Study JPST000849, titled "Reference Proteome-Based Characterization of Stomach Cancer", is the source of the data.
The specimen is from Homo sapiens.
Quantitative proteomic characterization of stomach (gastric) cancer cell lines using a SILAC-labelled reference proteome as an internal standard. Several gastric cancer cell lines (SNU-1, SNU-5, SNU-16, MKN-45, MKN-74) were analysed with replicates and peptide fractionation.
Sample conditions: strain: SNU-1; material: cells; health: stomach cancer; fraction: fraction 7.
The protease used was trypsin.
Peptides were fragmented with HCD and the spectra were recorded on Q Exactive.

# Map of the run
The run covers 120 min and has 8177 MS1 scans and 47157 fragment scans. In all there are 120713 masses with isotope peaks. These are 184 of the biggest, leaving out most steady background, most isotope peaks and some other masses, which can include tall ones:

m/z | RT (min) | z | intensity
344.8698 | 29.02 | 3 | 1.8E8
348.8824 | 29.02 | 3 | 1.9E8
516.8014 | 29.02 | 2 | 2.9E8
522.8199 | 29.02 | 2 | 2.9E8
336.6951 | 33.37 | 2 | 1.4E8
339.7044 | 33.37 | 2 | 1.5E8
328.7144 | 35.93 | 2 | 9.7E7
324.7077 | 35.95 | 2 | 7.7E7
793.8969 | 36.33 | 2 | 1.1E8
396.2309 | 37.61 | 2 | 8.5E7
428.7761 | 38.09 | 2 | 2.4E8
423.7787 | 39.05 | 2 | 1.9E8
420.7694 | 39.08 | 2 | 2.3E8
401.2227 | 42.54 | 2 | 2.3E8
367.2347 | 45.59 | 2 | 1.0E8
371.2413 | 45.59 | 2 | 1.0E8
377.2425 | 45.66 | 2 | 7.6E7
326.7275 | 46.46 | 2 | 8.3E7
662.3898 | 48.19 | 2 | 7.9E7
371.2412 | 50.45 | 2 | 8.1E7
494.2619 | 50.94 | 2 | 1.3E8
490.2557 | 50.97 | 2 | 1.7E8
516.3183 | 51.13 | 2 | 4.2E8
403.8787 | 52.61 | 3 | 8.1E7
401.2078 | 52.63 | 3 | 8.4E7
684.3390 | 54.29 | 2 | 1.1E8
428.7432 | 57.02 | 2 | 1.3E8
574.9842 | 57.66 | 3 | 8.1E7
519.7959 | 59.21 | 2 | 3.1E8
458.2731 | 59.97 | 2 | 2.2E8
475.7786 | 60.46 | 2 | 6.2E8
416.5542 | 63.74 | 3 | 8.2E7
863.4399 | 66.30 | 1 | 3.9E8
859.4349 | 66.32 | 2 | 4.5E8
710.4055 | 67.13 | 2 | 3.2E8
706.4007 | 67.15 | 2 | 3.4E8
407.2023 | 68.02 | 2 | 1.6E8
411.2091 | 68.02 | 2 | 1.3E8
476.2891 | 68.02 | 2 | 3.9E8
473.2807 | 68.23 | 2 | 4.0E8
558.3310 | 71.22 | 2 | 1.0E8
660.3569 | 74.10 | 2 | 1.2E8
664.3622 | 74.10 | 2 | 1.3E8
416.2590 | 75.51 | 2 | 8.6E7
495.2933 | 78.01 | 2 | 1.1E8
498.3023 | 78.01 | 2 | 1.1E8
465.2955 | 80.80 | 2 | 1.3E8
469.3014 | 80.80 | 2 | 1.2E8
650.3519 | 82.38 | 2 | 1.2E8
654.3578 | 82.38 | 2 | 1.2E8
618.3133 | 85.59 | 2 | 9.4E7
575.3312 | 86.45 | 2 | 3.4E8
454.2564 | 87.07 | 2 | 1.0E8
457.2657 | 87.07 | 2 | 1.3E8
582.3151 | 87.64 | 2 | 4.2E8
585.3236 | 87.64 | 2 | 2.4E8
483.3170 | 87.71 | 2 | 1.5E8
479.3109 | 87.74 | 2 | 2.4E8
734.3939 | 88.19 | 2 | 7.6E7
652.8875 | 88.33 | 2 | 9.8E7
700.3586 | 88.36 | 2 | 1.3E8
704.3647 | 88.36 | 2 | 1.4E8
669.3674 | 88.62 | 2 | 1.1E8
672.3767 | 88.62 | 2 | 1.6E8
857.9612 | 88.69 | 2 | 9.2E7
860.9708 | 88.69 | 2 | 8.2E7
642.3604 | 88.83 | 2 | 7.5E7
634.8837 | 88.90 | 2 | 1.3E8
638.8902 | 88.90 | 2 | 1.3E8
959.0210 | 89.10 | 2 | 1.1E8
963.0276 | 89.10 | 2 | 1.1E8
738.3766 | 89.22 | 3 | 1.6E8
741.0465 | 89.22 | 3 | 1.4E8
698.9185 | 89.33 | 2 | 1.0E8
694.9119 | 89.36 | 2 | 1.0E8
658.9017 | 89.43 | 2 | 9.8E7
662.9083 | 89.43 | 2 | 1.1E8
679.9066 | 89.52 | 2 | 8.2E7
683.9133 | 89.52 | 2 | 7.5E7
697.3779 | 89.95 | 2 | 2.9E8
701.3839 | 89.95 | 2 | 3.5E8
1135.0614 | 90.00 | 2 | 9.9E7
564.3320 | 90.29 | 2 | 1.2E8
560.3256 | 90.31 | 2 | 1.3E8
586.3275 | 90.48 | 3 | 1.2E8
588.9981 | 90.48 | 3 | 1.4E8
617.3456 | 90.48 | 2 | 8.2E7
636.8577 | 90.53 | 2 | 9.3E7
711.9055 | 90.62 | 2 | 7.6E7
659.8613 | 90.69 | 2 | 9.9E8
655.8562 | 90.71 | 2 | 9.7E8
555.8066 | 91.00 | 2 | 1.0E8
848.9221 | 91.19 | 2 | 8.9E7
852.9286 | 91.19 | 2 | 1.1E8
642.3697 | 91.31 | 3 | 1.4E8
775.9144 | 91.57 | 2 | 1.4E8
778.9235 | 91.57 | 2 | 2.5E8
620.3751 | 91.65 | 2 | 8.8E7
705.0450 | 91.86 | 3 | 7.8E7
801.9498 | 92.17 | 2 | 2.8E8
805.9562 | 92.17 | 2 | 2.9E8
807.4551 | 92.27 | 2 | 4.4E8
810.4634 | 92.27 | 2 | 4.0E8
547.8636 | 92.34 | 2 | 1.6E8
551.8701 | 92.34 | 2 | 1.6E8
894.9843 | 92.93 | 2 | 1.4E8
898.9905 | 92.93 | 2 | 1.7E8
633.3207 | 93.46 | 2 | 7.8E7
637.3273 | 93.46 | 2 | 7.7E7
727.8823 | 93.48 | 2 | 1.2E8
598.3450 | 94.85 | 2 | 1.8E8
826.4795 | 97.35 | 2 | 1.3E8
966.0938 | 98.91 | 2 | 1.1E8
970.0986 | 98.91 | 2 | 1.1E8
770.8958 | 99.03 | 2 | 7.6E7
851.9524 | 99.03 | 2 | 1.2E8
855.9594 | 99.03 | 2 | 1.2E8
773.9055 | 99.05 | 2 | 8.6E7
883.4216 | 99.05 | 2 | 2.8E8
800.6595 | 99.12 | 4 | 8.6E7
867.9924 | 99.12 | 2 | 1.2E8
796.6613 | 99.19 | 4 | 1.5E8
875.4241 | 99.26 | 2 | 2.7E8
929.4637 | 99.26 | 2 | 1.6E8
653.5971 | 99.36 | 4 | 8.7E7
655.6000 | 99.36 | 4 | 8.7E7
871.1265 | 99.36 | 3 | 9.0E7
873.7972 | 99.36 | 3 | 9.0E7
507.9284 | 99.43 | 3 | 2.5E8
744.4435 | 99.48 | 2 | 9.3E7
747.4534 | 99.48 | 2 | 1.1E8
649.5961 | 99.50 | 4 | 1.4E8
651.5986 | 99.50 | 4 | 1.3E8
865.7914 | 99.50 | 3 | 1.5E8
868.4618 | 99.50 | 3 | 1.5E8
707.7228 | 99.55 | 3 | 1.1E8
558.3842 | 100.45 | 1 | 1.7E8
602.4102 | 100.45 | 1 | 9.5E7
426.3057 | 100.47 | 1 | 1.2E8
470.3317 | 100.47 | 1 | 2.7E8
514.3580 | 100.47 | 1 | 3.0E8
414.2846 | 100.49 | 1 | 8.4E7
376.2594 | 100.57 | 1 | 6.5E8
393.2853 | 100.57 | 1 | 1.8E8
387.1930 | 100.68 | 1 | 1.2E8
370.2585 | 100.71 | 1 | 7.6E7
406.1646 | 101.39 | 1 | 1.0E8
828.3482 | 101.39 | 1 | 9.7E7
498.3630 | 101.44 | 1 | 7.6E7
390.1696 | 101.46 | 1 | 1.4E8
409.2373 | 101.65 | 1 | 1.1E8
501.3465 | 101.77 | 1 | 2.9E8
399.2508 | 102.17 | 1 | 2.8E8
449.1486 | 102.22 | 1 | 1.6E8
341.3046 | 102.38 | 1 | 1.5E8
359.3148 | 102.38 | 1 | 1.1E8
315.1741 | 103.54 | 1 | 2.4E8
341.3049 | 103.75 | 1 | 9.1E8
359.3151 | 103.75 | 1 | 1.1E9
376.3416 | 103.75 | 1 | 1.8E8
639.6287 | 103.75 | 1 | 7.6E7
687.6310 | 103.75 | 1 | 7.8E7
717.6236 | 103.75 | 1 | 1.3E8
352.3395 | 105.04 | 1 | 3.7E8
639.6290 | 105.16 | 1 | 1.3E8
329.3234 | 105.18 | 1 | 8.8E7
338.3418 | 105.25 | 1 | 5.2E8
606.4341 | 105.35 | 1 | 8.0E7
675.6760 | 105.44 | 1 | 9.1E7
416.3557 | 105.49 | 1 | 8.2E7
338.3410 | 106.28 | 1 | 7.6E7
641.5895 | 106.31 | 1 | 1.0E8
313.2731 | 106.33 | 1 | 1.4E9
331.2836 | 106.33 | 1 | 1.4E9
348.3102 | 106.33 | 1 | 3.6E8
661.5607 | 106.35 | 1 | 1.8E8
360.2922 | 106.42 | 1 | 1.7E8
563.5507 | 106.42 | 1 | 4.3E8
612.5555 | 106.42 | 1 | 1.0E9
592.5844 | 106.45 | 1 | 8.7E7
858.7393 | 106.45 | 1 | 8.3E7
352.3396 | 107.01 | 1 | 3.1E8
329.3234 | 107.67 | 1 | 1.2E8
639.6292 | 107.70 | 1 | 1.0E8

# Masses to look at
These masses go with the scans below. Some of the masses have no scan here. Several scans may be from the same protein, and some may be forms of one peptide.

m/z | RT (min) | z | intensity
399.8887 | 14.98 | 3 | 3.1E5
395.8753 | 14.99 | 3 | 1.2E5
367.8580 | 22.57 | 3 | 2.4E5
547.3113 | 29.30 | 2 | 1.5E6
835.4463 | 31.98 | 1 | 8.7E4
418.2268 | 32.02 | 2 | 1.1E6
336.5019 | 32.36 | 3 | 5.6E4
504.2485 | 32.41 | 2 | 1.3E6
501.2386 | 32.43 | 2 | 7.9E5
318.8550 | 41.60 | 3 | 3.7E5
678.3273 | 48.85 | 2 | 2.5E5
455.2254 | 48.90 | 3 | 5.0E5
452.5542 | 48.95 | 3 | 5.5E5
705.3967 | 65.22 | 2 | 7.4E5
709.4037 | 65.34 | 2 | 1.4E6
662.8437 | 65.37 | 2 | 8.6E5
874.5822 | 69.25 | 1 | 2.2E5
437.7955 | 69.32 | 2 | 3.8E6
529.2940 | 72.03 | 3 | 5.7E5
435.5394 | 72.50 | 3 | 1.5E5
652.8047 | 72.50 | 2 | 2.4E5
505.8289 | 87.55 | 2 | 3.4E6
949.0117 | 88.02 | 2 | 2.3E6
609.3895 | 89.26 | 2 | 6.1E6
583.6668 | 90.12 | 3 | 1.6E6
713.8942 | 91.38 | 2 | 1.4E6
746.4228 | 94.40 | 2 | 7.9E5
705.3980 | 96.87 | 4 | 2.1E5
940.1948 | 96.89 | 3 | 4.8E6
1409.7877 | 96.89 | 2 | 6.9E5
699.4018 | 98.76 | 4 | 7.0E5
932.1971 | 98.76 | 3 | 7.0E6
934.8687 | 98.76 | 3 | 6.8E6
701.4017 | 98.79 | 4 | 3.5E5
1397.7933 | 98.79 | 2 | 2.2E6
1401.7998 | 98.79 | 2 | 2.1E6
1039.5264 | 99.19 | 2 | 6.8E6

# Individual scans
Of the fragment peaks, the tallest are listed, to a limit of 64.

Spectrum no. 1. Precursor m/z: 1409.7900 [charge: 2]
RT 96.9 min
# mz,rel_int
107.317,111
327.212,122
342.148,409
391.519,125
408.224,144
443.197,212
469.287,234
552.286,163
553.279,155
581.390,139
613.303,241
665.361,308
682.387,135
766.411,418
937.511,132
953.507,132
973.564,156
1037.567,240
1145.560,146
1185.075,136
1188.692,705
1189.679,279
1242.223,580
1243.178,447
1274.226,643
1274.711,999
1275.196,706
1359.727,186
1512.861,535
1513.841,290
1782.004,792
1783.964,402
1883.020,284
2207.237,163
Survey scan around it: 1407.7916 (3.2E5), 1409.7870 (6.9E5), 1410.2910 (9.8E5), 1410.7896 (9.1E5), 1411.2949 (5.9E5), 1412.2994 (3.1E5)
Sequence: AVTPPM[+15.9949]PLLTPATPGGLPPAAAVAAAAATAK[+8.0142] (good, 90%)
Assigned peaks: 327.212 y3, 469.287 y5, 682.387 y8, 1188.692 y14, 1512.861 y18, 1782.004 y21, 1883.020 y22, 1274.226 y28^2, 613.303 b6, 1037.567 b10, 665.361 y8-NH3, 342.148 int(PPM[+15.9949]), 408.224 int(PPAAA), 443.197 int(TPPM[+15.9949]), 552.286 int(PPM[+15.9949]PL)

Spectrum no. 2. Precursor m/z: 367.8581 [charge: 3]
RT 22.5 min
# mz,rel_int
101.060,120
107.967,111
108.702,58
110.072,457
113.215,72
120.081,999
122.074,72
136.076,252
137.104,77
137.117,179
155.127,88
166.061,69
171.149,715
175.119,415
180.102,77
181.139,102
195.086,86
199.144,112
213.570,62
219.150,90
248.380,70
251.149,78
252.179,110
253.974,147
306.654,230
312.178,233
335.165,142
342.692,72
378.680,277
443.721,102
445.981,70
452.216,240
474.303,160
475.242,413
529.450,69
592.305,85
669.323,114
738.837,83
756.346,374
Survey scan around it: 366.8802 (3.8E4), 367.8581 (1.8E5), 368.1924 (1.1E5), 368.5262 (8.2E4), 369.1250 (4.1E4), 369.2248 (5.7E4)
Sequence: VVFSGHYHR (firm, 99%)
Assigned peaks: 175.119 y1, 312.178 y2, 475.242 y3, 306.654 y4^2, 669.323 y5, 335.165 y5^2, 756.346 y6, 378.680 y6^2, 452.216 y7^2, 199.144 b2, 171.149 a2, 195.086 int(GH), 110.072 immonium H, 120.081 immonium F, 136.076 immonium Y

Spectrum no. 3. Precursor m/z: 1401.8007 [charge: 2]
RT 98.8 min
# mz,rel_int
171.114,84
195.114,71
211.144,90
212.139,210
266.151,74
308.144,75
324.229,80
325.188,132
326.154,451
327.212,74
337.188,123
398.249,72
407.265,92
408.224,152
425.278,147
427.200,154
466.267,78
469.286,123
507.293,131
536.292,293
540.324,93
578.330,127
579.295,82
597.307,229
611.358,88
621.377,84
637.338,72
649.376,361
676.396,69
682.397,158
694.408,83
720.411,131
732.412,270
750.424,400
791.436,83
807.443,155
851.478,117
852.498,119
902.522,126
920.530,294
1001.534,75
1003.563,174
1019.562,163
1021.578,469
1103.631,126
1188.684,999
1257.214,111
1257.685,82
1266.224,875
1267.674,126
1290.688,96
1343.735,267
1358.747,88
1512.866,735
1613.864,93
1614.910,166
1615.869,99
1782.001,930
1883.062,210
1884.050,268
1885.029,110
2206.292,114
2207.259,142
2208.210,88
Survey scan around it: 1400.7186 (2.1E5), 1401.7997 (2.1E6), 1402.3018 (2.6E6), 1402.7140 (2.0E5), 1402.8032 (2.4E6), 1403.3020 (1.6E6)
Relative to scan 1, the neutral mass is about 15.98 Da lighter. The peaks in common include that scan's y3, y5, y8, y14, y18 and y21. Moved by the same mass, divided by the ion's charge: that scan's b10 to 1021.578, y28^2 to 1266.224.
Sequence: AVTPPMPLLTPATPGGLPPAAAVAAAAATAK[+8.0142] (good, 90%)
Assigned peaks: 327.212 y3, 398.249 y4, 469.286 y5, 540.324 y6, 611.358 y7, 682.397 y8, 852.498 y10, 1188.684 y14, 1512.866 y18, 1782.001 y21, 1883.062 y22, 2206.292 y25, 1103.631 y25^2, 1266.224 y28^2, 171.114 b2, 466.267 b5, 597.307 b6, 807.443 b8, 920.530 b9, 1021.578 b10, 1614.910 b17, 1257.214 y28-H2O^2, 1257.685 y28-NH3^2, 579.295 b6-H2O, 902.522 b9-H2O, 1003.563 b10-H2O, 195.114 int(PP), 211.144 int(PL), 266.151 int(PPA), 324.229 int(PLL), 325.188 int(PGGL), 326.154 int(PPM), 337.188 int(PPAA), 408.224 int(PPAAA), 425.278 int(PLLT), 427.200 int(TPPM), 507.293 int(PPAAAV), 536.292 int(PPMPL), 649.376 int(PPMPLL), 1884.050 y22 13C

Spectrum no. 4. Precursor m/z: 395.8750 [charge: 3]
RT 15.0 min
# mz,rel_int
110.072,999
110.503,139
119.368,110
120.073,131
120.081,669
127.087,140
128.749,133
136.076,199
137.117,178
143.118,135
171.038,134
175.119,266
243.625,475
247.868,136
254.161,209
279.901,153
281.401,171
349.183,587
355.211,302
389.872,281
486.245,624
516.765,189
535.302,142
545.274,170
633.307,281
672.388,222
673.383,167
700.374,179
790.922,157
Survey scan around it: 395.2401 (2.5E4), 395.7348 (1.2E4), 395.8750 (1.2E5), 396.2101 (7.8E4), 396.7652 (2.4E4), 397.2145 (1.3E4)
Sequence: RPTPTFHSSR (firm, 98%)
Assigned peaks: 175.119 y1, 349.183 y3, 486.245 y4, 243.625 y4^2, 633.307 y5, 254.161 b2, 355.211 b3, 700.374 b6, 535.302 b5-H2O, 672.388 a6, 389.872 precursor-H2O^3, 110.072 immonium H, 120.081 immonium F

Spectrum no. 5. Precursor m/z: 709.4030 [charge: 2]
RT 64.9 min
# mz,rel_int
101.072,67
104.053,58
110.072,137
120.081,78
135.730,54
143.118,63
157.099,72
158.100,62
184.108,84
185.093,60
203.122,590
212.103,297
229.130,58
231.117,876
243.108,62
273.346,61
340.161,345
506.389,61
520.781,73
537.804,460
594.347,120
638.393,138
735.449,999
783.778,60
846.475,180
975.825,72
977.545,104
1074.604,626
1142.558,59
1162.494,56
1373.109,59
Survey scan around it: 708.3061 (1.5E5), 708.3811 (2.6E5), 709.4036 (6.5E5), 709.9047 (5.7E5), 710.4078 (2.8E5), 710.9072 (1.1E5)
Sequence: MVIPNQPPLTATK[+8.0142] (good, 90%)
Assigned peaks: 638.393 y6, 735.449 y7, 977.545 y9, 1074.604 y10, 537.804 y10^2, 594.347 y11^2, 231.117 b2, 846.475 y8-NH3, 203.122 a2, 184.108 int(PN-CO), 212.103 int(PN), 243.108 int(NQ), 340.161 int(PNQ), 101.072 immonium Q, 104.053 immonium M

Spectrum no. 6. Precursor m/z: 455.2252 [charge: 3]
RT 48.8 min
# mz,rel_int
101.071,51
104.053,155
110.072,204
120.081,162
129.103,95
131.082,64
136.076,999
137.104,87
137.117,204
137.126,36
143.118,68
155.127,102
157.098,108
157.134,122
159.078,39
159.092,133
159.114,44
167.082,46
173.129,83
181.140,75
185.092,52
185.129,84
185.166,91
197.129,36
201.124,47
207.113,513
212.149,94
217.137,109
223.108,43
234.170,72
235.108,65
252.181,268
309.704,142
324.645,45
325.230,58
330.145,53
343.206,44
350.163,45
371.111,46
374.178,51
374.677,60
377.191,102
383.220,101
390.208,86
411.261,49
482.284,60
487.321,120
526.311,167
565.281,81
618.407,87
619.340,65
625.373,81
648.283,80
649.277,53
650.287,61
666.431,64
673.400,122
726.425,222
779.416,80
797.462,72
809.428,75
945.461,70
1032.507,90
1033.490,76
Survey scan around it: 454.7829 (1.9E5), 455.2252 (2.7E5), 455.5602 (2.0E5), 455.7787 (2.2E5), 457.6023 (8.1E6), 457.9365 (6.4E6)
Sequence: YAPSYYHVMPK[+8.0142] (firm, 99%)
Assigned peaks: 155.127 y1, 252.181 y2, 383.220 y3, 482.284 y4, 619.340 y5, 945.461 y7, 1032.507 y8, 565.281 y9^2, 377.191 y9^3, 235.108 b2, 137.117 y1-H2O, 234.170 y2-H2O, 207.113 a2, 104.053 immonium M, 110.072 immonium H, 136.076 immonium Y

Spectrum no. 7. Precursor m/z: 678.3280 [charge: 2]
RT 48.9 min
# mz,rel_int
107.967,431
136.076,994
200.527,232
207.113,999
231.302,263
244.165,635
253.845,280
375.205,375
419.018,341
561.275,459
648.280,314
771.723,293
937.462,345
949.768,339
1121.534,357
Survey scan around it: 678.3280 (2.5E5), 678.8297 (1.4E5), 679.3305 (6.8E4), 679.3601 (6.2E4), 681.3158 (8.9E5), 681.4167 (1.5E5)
Relative to scan 6, the neutral mass is about 8.01 Da lighter. Moved by the same mass, divided by the ion's charge: scan 6's y2 to 244.165, y3 to 375.205, y7 to 937.462, y9^2 to 561.275.
Sequence: YAPSYYHVMPK (good, 90%)
Assigned peaks: 244.165 y2, 375.205 y3, 937.462 y7, 1121.534 y9, 561.275 y9^2, 207.113 a2, 648.280 int(PSYYH), 136.076 immonium Y

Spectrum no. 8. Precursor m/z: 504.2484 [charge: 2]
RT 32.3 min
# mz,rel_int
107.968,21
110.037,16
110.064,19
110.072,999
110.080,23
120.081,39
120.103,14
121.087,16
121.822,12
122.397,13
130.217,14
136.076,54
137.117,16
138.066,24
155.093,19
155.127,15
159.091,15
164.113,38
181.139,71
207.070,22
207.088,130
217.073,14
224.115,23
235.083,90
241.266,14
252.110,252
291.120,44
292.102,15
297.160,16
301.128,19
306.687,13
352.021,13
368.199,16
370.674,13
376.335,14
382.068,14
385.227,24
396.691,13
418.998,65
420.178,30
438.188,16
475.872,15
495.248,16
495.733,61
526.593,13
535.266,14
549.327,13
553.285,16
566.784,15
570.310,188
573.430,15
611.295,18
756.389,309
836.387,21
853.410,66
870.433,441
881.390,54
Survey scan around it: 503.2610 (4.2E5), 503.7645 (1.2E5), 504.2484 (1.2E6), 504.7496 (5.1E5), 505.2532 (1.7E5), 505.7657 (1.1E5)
Sequence: HNWGQGFR[+6.0201] (firm, 99%)
Assigned peaks: 181.139 y1, 385.227 y3, 570.310 y5, 756.389 y6, 870.433 y7, 252.110 b2, 438.188 b3, 164.113 y1-NH3, 368.199 y3-NH3, 553.285 y5-NH3, 853.410 y7-NH3, 235.083 b2-NH3, 420.178 b3-H2O, 224.115 a2, 495.248 precursor-H2O^2, 495.733 precursor-NH3^2, 301.128 int(NW), 110.072 immonium H, 120.081 immonium F, 159.091 immonium W

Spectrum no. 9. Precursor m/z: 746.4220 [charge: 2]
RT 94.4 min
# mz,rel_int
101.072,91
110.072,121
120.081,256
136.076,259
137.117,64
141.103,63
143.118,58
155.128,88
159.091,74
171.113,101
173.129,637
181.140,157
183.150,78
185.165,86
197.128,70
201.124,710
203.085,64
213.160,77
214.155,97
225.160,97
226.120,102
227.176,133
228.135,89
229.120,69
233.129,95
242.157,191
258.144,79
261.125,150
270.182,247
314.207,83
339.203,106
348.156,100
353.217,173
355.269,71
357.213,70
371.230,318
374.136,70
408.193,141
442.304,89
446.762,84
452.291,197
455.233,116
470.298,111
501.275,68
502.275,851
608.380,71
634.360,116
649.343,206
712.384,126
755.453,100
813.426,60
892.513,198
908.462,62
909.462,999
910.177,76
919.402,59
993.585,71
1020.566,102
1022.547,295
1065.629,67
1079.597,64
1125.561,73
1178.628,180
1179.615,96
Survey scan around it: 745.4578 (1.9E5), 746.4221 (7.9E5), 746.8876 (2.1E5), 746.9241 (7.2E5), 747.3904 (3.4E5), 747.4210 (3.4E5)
Sequence: SIIGVIPYFPYSK[+8.0142] (firm, 99%)
Assigned peaks: 155.128 y1, 242.157 y2, 502.275 y4, 649.343 y5, 909.462 y7, 455.233 y7^2, 1022.547 y8, 1178.628 y10, 201.124 b2, 314.207 b3, 371.230 b4, 470.298 b5, 137.117 y1-H2O, 353.217 b4-H2O, 452.291 b5-H2O, 173.129 a2, 442.304 a5, 143.118 int(IG-CO), 171.113 int(IG), 185.165 int(VI-CO), 213.160 int(VI), 227.176 int(II), 233.129 int(PY-CO), 261.125 int(PY), 270.182 int(IGV), 348.156 int(PYS), 408.193 int(PYF), 120.081 immonium F, 136.076 immonium Y

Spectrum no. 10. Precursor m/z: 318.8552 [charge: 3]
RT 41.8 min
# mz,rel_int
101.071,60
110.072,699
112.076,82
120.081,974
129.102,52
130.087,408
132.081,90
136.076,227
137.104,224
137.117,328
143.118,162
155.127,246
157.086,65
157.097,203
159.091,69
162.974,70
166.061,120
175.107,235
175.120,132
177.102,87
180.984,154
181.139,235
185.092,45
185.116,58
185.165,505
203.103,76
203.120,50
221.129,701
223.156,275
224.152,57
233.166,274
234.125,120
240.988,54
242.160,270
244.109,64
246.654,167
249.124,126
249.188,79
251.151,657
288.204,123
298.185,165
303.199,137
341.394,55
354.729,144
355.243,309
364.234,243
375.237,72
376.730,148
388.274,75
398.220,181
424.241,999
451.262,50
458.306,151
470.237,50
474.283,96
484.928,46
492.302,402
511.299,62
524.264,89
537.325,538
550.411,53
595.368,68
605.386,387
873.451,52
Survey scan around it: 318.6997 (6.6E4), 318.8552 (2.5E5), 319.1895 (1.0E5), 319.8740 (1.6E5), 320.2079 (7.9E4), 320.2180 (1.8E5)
Sequence: TTFLHISK[+8.0142] (firm, 99%)
Assigned peaks: 155.127 y1, 242.160 y2, 355.243 y3, 492.302 y4, 246.654 y4^2, 605.386 y5, 303.199 y5^2, 376.730 y6^2, 203.103 b2, 137.117 y1-H2O, 185.092 b2-H2O, 175.107 a2, 364.234 int(LHI), 398.220 int(FLH), 511.299 int(FLHI), 110.072 immonium H, 120.081 immonium F

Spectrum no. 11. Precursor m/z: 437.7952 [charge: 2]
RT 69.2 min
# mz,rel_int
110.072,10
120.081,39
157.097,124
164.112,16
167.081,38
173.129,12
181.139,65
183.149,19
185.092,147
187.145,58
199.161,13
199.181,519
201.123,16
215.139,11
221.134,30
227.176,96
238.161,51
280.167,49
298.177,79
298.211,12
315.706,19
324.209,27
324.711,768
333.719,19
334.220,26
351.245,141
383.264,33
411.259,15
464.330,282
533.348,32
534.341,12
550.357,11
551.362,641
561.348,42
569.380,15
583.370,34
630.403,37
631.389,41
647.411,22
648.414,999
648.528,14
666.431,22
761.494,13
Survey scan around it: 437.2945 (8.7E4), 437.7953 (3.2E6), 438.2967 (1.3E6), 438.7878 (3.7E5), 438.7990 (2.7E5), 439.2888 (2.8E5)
Sequence: LLPSLIGR[+6.0201] (firm, 99%)
Assigned peaks: 181.139 y1, 238.161 y2, 351.245 y3, 464.330 y4, 551.362 y5, 648.414 y6, 324.711 y6^2, 761.494 y7, 227.176 b2, 411.259 b4, 164.112 y1-NH3, 221.134 y2-NH3, 334.220 y3-NH3, 533.348 y5-H2O, 630.403 y6-H2O, 631.389 y6-NH3, 315.706 y6-H2O^2, 199.181 a2, 383.264 a4, 157.097 int(PS-CO), 167.081 int(PS-H2O), 173.129 int(SL-CO), 185.092 int(PS), 201.123 int(SL), 280.167 int(LPS-H2O), 298.177 int(LPS)

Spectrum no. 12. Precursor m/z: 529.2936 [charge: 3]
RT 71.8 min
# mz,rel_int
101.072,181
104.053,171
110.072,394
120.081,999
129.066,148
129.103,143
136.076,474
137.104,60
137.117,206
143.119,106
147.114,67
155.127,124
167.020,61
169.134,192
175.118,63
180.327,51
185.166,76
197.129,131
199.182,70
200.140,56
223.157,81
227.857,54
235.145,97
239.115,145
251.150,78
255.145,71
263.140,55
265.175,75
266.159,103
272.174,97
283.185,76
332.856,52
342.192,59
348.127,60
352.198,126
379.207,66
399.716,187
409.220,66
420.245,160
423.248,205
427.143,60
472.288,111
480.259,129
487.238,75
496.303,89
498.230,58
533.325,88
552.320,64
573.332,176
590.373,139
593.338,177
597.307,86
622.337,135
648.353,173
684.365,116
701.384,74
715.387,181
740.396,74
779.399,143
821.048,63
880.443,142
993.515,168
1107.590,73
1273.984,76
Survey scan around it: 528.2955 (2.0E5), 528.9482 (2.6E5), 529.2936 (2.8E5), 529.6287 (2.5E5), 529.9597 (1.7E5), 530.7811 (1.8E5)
Sequence: AGLTHLITMDLHQK[+8.0142] (fair, 80%); AGLTHIITMDLHQK[+8.0142] (speculative, 20%)
Assigned peaks for the leading candidate: 155.127 y1, 283.185 y2, 420.245 y3, 533.325 y4, 648.353 y5, 779.399 y6, 880.443 y7, 993.515 y8, 622.337 y10^2, 129.066 b2, 480.259 b5, 593.338 b6, 137.117 y1-H2O, 265.175 y2-H2O, 266.159 y2-NH3, 101.072 a2, 352.198 int(LTH), 379.207 int(LHQ), 409.220 int(GLTH), 104.053 immonium M, 110.072 immonium H

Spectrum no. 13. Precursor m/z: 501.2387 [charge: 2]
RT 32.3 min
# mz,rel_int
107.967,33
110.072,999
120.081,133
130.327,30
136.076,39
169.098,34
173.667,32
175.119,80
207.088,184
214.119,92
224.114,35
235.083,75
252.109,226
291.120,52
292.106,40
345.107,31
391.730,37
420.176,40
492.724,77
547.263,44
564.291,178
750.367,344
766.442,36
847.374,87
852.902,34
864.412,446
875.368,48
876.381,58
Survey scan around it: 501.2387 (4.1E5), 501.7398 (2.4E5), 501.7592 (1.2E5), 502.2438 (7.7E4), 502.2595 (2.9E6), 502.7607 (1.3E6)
Relative to scan 8, the neutral mass is about 6.02 Da lighter. The peaks in common include scan 8's b2. Moved by the same mass: that scan's y1 to 175.119, y5 to 564.291, y6 to 750.367, y7 to 864.412.
Sequence: HNWGQGFR (firm, 98%)
Assigned peaks: 175.119 y1, 564.291 y5, 750.367 y6, 864.412 y7, 252.109 b2, 547.263 y5-NH3, 235.083 b2-NH3, 420.176 b3-H2O, 224.114 a2, 492.724 precursor-NH3^2, 110.072 immonium H, 120.081 immonium F

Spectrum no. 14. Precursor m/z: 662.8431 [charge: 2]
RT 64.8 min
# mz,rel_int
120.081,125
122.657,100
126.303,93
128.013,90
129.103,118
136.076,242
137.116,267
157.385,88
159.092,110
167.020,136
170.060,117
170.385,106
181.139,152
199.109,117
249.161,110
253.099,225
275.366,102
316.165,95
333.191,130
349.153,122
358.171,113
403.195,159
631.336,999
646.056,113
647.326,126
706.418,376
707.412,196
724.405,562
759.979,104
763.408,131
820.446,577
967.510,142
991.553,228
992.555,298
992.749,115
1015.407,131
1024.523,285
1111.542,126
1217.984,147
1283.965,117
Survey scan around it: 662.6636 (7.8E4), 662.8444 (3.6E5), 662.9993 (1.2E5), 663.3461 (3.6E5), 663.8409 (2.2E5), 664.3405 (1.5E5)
Sequence: GGVSGFGVPPASMR[+6.0201] (good, 90%)
Assigned peaks: 181.139 y1, 763.408 y7, 820.446 y8, 967.510 y9, 1024.523 y10, 358.171 b5, 647.326 y6-NH3, 120.081 immonium F

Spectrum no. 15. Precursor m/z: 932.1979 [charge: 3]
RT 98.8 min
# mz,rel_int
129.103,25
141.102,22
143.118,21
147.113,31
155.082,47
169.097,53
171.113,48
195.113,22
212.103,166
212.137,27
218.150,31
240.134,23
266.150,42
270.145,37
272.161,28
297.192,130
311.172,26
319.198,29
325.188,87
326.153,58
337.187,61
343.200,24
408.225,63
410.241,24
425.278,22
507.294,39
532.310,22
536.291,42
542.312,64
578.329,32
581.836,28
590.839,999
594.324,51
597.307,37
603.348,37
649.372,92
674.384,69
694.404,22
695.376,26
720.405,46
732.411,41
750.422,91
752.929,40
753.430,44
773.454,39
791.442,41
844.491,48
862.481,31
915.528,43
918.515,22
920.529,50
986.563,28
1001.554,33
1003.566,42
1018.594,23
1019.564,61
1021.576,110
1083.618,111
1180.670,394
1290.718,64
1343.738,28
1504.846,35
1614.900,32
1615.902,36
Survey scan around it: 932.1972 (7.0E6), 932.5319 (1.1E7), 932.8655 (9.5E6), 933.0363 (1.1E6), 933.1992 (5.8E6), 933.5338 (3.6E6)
Against scan 3, this peptide measures about 8.01 Da lighter. The peaks in common include that scan's b2, b6, b9, b10 and b17. Shifted by that mass: that scan's y3 to 319.198, y6 to 532.310, y7 to 603.348, y8 to 674.384, y10 to 844.491.
Sequence: AVTPPMPLLTPATPGGLPPAAAVAAAAATAK (good, 90%)
Assigned peaks: 147.113 y1, 218.150 y2, 319.198 y3, 532.310 y6, 603.348 y7, 674.384 y8, 773.454 y9, 844.491 y10, 915.528 y11, 986.563 y12, 1083.618 y13, 542.312 y13^2, 1180.670 y14, 590.839 y14^2, 1504.846 y18, 752.929 y18^2, 171.113 b2, 272.161 b3, 597.307 b6, 920.529 b9, 1021.576 b10, 1290.718 b13, 1614.900 b17, 129.103 y1-H2O, 581.836 y14-H2O^2, 1003.566 b10-H2O, 143.118 a2, 141.102 int(PA-CO), 155.082 int(PG), 169.097 int(PA), 195.113 int(PP), 212.103 int(PGG), 240.134 int(PAA), 266.150 int(PPA), 270.145 int(TPA), 311.172 int(PAAA), 325.188 int(PGGL), 326.153 int(PPM), 337.187 int(PPAA), 408.225 int(PPAAA), 410.241 int(PAAAV), 425.278 int(PLLT), 507.294 int(PPAAAV), 536.291 int(PPMPL), 649.372 int(PPMPLL), 753.430 y18^2 13C, 1615.902 b17 13C

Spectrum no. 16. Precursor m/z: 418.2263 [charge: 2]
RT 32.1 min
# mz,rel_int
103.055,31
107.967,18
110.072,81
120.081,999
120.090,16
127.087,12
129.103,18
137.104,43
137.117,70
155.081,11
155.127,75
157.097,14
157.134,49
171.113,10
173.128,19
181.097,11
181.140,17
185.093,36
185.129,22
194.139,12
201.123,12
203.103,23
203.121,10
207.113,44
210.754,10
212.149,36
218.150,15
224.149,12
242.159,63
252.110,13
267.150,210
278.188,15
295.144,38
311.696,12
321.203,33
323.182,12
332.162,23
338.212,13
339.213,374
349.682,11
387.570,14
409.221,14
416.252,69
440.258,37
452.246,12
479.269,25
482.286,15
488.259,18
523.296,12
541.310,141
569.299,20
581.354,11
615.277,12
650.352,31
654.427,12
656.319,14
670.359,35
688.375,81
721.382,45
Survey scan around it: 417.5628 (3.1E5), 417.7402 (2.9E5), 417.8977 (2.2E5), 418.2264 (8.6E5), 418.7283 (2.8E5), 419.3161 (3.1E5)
Sequence: FFTTPSK[+8.0142] (firm, 99%)
Assigned peaks: 155.127 y1, 242.159 y2, 339.213 y3, 440.258 y4, 541.310 y5, 688.375 y6, 295.144 b2, 137.117 y1-H2O, 224.149 y2-H2O, 321.203 y3-H2O, 523.296 y5-H2O, 670.359 y6-H2O, 267.150 a2, 409.221 precursor-H2O^2, 157.097 int(PS-CO), 185.093 int(PS), 203.103 int(TT), 120.081 immonium F

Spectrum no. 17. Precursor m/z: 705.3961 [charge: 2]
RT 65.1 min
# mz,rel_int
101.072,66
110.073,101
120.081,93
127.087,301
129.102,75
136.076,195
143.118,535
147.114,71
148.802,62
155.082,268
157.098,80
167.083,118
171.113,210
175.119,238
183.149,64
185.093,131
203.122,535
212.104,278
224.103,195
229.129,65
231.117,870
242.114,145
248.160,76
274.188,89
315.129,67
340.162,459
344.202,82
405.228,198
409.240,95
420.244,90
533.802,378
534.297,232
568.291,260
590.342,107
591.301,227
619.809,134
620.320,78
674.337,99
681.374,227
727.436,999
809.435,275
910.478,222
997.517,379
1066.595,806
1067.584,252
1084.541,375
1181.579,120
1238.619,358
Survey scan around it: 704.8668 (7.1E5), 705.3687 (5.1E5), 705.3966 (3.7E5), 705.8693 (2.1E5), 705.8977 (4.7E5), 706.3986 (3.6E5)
Relative to scan 5, the neutral mass is about 8.01 Da lighter. Recurring here: that scan's b2. Shifted by that mass, divided by the ion's charge: that scan's y7 to 727.436, y10 to 1066.595, y10^2 to 533.802, y11^2 to 590.342.
Sequence: MVIPNQPPLTATK (firm, 99%)
Assigned peaks: 147.114 y1, 248.160 y2, 420.244 y4, 727.436 y7, 1066.595 y10, 533.802 y10^2, 590.342 y11^2, 231.117 b2, 344.202 b3, 129.102 y1-H2O, 203.122 a2, 340.162 int(PNQ), 101.072 immonium Q
Looks chimeric with: AVGPSSTQLYMVR (2+, m/z 704.87): 171.113 b2, 175.119 y1, 274.188 y2, 405.228 y3, 568.291 y4, 681.374 y5, 809.435 y6, 910.478 y7, 997.517 y8, 1238.619 y11

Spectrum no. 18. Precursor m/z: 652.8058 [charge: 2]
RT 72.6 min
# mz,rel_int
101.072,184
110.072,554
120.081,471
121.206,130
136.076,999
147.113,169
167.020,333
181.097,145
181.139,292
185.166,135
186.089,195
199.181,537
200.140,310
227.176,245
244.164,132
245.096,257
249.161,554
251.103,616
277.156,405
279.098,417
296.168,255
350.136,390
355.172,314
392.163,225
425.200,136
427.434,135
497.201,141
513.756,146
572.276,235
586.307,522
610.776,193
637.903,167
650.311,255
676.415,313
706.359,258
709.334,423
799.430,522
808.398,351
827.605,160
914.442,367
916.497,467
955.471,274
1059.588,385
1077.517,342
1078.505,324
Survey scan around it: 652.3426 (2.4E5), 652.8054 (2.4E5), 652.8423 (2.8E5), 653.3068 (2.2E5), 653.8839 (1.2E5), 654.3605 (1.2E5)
Sequence: DYAFVHFEDR[+6.0201] (firm, 99%)
Assigned peaks: 181.139 y1, 296.168 y2, 572.276 y4, 709.334 y5, 355.172 y5^2, 808.398 y6, 955.471 y7, 513.756 y8^2, 279.098 b2, 350.136 b3, 497.201 b4, 251.103 a2, 110.072 immonium H, 120.081 immonium F, 136.076 immonium Y

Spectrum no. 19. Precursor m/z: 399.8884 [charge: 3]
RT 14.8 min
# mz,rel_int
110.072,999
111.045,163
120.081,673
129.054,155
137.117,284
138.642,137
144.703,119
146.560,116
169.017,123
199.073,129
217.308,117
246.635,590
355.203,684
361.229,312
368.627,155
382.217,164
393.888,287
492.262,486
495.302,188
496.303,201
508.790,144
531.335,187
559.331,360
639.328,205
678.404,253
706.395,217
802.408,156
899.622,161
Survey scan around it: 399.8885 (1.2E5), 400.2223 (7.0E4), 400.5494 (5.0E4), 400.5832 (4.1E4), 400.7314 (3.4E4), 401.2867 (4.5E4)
Sequence: R[+6.0201]PTPTFHSSR[+6.0201] (fair, 65%); another sequence or form (speculative, 35%)
Assigned peaks: 355.203 y3, 492.262 y4, 246.635 y4^2, 639.328 y5, 361.229 b3, 559.331 b5, 706.395 b6, 531.335 a5, 678.404 a6, 393.888 precursor-H2O^3, 110.072 immonium H, 120.081 immonium F

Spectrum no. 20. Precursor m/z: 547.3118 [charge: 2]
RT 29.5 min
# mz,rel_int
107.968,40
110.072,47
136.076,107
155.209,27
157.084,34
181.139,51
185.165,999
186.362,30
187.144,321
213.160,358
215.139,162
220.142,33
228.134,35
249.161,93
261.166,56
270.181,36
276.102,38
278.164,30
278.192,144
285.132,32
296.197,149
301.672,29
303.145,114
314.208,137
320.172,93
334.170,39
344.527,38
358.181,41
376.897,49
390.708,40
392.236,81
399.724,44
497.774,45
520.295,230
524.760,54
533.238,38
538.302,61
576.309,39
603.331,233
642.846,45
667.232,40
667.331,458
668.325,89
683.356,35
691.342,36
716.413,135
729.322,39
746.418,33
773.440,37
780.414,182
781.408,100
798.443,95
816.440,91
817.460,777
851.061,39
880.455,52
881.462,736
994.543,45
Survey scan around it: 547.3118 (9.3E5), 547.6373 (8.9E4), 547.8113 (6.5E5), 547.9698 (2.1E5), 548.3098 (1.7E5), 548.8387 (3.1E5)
Sequence: VITIM[+15.9949]QNPR[+6.0201] (firm, 99%)
Assigned peaks: 181.139 y1, 278.192 y2, 392.236 y3, 520.295 y4, 667.331 y5, 334.170 y5^2, 780.414 y6, 390.708 y6^2, 881.462 y7, 994.543 y8, 497.774 y8^2, 213.160 b2, 314.208 b3, 261.166 y2-NH3, 603.331 y5-CH4SO, 716.413 y6-CH4SO, 817.460 y7-CH4SO, 296.197 b3-H2O, 185.165 a2, 538.302 precursor-H2O^2, 187.144 int(IT-CO), 215.139 int(IT), 276.102 int(M[+15.9949]Q)

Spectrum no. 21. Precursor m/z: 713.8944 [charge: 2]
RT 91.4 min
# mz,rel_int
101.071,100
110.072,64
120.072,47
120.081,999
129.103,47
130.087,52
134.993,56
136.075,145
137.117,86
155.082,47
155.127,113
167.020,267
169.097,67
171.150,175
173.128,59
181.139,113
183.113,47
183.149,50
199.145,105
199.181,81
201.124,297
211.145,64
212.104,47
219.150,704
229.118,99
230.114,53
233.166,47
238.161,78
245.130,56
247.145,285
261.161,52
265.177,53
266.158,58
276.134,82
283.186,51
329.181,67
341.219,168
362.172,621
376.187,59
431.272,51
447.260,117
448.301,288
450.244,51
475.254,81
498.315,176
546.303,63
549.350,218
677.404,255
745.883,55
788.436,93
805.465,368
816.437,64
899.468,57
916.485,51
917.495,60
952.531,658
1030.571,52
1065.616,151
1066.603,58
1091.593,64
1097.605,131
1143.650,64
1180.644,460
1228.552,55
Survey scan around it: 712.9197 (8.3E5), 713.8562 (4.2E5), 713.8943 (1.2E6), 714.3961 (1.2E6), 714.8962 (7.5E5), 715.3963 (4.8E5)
Sequence: FVDIFQQTPLGR[+6.0201] (firm, 99%)
Assigned peaks: 181.139 y1, 238.161 y2, 448.301 y4, 549.350 y5, 677.404 y6, 805.465 y7, 952.531 y8, 1065.616 y9, 1180.644 y10, 247.145 b2, 362.172 b3, 475.254 b4, 431.272 y4-NH3, 788.436 y7-NH3, 219.150 a2, 447.260 a4, 183.149 int(PL-CO), 201.124 int(DI-CO), 211.145 int(PL), 212.104 int(QT-H2O), 229.118 int(DI), 230.114 int(QT), 233.166 int(IF-CO), 261.161 int(IF), 276.134 int(FQ), 376.187 int(DIF), 101.071 immonium Q, 120.081 immonium F

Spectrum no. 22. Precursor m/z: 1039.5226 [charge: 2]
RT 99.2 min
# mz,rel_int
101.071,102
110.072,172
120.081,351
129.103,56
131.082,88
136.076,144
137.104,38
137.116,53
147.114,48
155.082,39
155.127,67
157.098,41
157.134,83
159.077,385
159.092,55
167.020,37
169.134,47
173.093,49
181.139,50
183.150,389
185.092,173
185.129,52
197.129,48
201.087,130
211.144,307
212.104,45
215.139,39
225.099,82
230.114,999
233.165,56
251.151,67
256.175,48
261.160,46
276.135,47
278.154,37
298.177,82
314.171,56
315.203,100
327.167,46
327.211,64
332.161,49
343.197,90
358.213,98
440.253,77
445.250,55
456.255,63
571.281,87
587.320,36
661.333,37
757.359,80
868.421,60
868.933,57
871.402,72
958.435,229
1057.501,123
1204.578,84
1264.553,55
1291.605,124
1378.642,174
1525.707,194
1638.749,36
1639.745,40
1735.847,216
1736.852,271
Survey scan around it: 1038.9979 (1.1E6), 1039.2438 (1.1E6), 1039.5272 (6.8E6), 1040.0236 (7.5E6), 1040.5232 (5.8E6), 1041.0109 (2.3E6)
Sequence: SAALPIFSSFVSNWDEATK[+8.0142] (firm, 99%)
Assigned peaks: 155.127 y1, 256.175 y2, 327.211 y3, 456.255 y4, 571.281 y5, 757.359 y6, 871.402 y7, 958.435 y8, 1057.501 y9, 1204.578 y10, 1291.605 y11, 1378.642 y12, 1525.707 y13, 1735.847 y15, 868.421 y15^2, 159.077 b2, 230.114 b3, 343.197 b4, 440.253 b5, 137.116 y1-H2O, 212.104 b3-H2O, 131.082 a2, 315.203 a4, 155.082 int(AT-H2O), 157.134 int(AL-CO), 173.093 int(AT), 183.150 int(LP-CO), 185.129 int(AL), 201.087 int(EA), 211.144 int(LP), 233.165 int(IF-CO), 261.160 int(IF), 358.213 int(PIF), 120.081 immonium F, 159.092 immonium W, 1736.852 y15 13C

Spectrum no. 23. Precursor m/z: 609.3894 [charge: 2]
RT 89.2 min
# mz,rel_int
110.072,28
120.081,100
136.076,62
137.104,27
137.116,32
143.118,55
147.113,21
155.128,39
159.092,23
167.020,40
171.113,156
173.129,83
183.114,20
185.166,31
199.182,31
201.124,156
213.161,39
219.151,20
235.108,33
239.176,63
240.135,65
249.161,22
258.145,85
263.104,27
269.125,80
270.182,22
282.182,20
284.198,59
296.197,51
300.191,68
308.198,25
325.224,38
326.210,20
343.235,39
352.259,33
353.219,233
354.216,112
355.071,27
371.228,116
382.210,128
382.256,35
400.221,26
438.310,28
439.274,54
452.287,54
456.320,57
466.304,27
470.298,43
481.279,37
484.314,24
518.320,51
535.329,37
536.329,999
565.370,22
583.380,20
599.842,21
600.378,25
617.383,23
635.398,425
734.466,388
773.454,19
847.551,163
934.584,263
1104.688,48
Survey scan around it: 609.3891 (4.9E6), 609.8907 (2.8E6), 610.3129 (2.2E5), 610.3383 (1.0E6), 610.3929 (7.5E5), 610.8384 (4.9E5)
Sequence: LGLSLVVPGGGIK[+8.0142] (firm, 99%)
Assigned peaks: 155.128 y1, 382.256 y4, 439.274 y5, 536.329 y6, 635.398 y7, 734.466 y8, 847.551 y9, 934.584 y10, 1104.688 y12, 171.113 b2, 284.198 b3, 371.228 b4, 484.314 b5, 583.380 b6, 137.116 y1-H2O, 353.219 b4-H2O, 466.304 b5-H2O, 565.370 b6-H2O, 143.118 a2, 343.235 a4, 456.320 a5, 600.378 precursor-H2O^2, 173.129 int(LS-CO), 183.114 int(LS-H2O), 185.166 int(LV-CO), 201.124 int(LS), 213.161 int(LV), 240.135 int(GLS-H2O), 258.145 int(GLS), 269.125 int(PGGG), 282.182 int(SLV-H2O), 296.197 int(VVP), 300.191 int(SLV), 382.210 int(PGGGI)

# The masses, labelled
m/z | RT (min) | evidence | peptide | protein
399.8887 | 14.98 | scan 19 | R[+6.0201]PTPTFHSSR[+6.0201] (uncertain) | MACF1, if the peptide is right
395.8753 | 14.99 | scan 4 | RPTPTFHSSR | MACF1
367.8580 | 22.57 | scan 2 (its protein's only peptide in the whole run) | VVFSGHYHR | CPPED1 (rests on one peptide)
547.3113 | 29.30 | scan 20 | VITIM[+15.9949]QNPR[+6.0201] | RPS18
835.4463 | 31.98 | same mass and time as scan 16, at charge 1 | FFTTPSK[+8.0142] | RSL1D1
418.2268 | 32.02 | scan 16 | FFTTPSK[+8.0142] | RSL1D1
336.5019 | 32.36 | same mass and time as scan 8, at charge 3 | HNWGQGFR[+6.0201] | DERL1
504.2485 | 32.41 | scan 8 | HNWGQGFR[+6.0201] | DERL1
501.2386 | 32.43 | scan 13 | HNWGQGFR | DERL1
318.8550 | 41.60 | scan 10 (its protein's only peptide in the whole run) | TTFLHISK[+8.0142] | AGPAT2 (rests on one peptide)
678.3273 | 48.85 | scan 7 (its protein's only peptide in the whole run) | YAPSYYHVMPK | ATAD2 (rests on one peptide)
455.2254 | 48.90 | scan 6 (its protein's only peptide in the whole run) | YAPSYYHVMPK[+8.0142] | ATAD2 (rests on one peptide)
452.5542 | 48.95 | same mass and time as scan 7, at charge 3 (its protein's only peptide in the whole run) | YAPSYYHVMPK | ATAD2 (rests on one peptide)
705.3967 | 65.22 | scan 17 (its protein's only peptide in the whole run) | MVIPNQPPLTATK | LPP (rests on one peptide)
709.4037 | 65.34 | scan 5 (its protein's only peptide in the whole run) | MVIPNQPPLTATK[+8.0142] | LPP (rests on one peptide)
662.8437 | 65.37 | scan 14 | GGVSGFGVPPASMR[+6.0201] | DERL1
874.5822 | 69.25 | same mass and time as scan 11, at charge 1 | LLPSLIGR[+6.0201] | RSL1D1
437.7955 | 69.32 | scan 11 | LLPSLIGR[+6.0201] | RSL1D1
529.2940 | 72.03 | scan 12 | AGLTHLITMDLHQK[+8.0142] (I or L uncertain) | PRPSAP2 (or a close relative)
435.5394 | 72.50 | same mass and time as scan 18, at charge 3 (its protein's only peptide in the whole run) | DYAFVHFEDR[+6.0201] | HNRNPR (rests on one peptide)
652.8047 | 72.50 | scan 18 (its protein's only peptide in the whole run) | DYAFVHFEDR[+6.0201] | HNRNPR (rests on one peptide)
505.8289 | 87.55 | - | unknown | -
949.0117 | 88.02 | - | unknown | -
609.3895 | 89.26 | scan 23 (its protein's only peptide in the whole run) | LGLSLVVPGGGIK[+8.0142] | NAPG (rests on one peptide)
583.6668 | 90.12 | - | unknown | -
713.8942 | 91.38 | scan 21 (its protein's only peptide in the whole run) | FVDIFQQTPLGR[+6.0201] | RNF213 (rests on one peptide)
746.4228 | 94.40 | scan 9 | SIIGVIPYFPYSK[+8.0142] | PRPSAP2
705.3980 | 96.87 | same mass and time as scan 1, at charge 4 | AVTPPM[+15.9949]PLLTPATPGGLPPAAAVAAAAATAK[+8.0142] | PUF60
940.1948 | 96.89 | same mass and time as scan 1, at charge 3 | AVTPPM[+15.9949]PLLTPATPGGLPPAAAVAAAAATAK[+8.0142] | PUF60
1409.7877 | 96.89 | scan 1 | AVTPPM[+15.9949]PLLTPATPGGLPPAAAVAAAAATAK[+8.0142] | PUF60
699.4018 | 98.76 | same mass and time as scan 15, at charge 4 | AVTPPMPLLTPATPGGLPPAAAVAAAAATAK | PUF60
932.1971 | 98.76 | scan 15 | AVTPPMPLLTPATPGGLPPAAAVAAAAATAK | PUF60
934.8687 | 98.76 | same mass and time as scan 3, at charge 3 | AVTPPMPLLTPATPGGLPPAAAVAAAAATAK[+8.0142] | PUF60
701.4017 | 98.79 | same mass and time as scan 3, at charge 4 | AVTPPMPLLTPATPGGLPPAAAVAAAAATAK[+8.0142] | PUF60
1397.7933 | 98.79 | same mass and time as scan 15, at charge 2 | AVTPPMPLLTPATPGGLPPAAAVAAAAATAK | PUF60
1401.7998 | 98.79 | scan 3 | AVTPPMPLLTPATPGGLPPAAAVAAAAATAK[+8.0142] | PUF60
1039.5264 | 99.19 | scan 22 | SAALPIFSSFVSNWDEATK[+8.0142] | RSL1D1

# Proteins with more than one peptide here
- Scans 8, 13 and 14: 2 peptides of Derlin-1 (DERL1, Q9BUN8). These scans cover residues 215-228 and 240-247 of its 251 residues.
- Scans 9 and 12: 2 peptides of Phosphoribosyl pyrophosphate synthase-associated protein 2 (PRPSAP2, O60256). These scans cover residues 103-115 and 137-150 of its 369 residues. 1 of the peptides could also come from a close relative.
- Scans 11, 16 and 22: 3 peptides of Ribosomal L1 domain-containing protein 1 (RSL1D1, O76021). These scans cover residues 164-171, 258-276 and 462-468 of its 490 residues.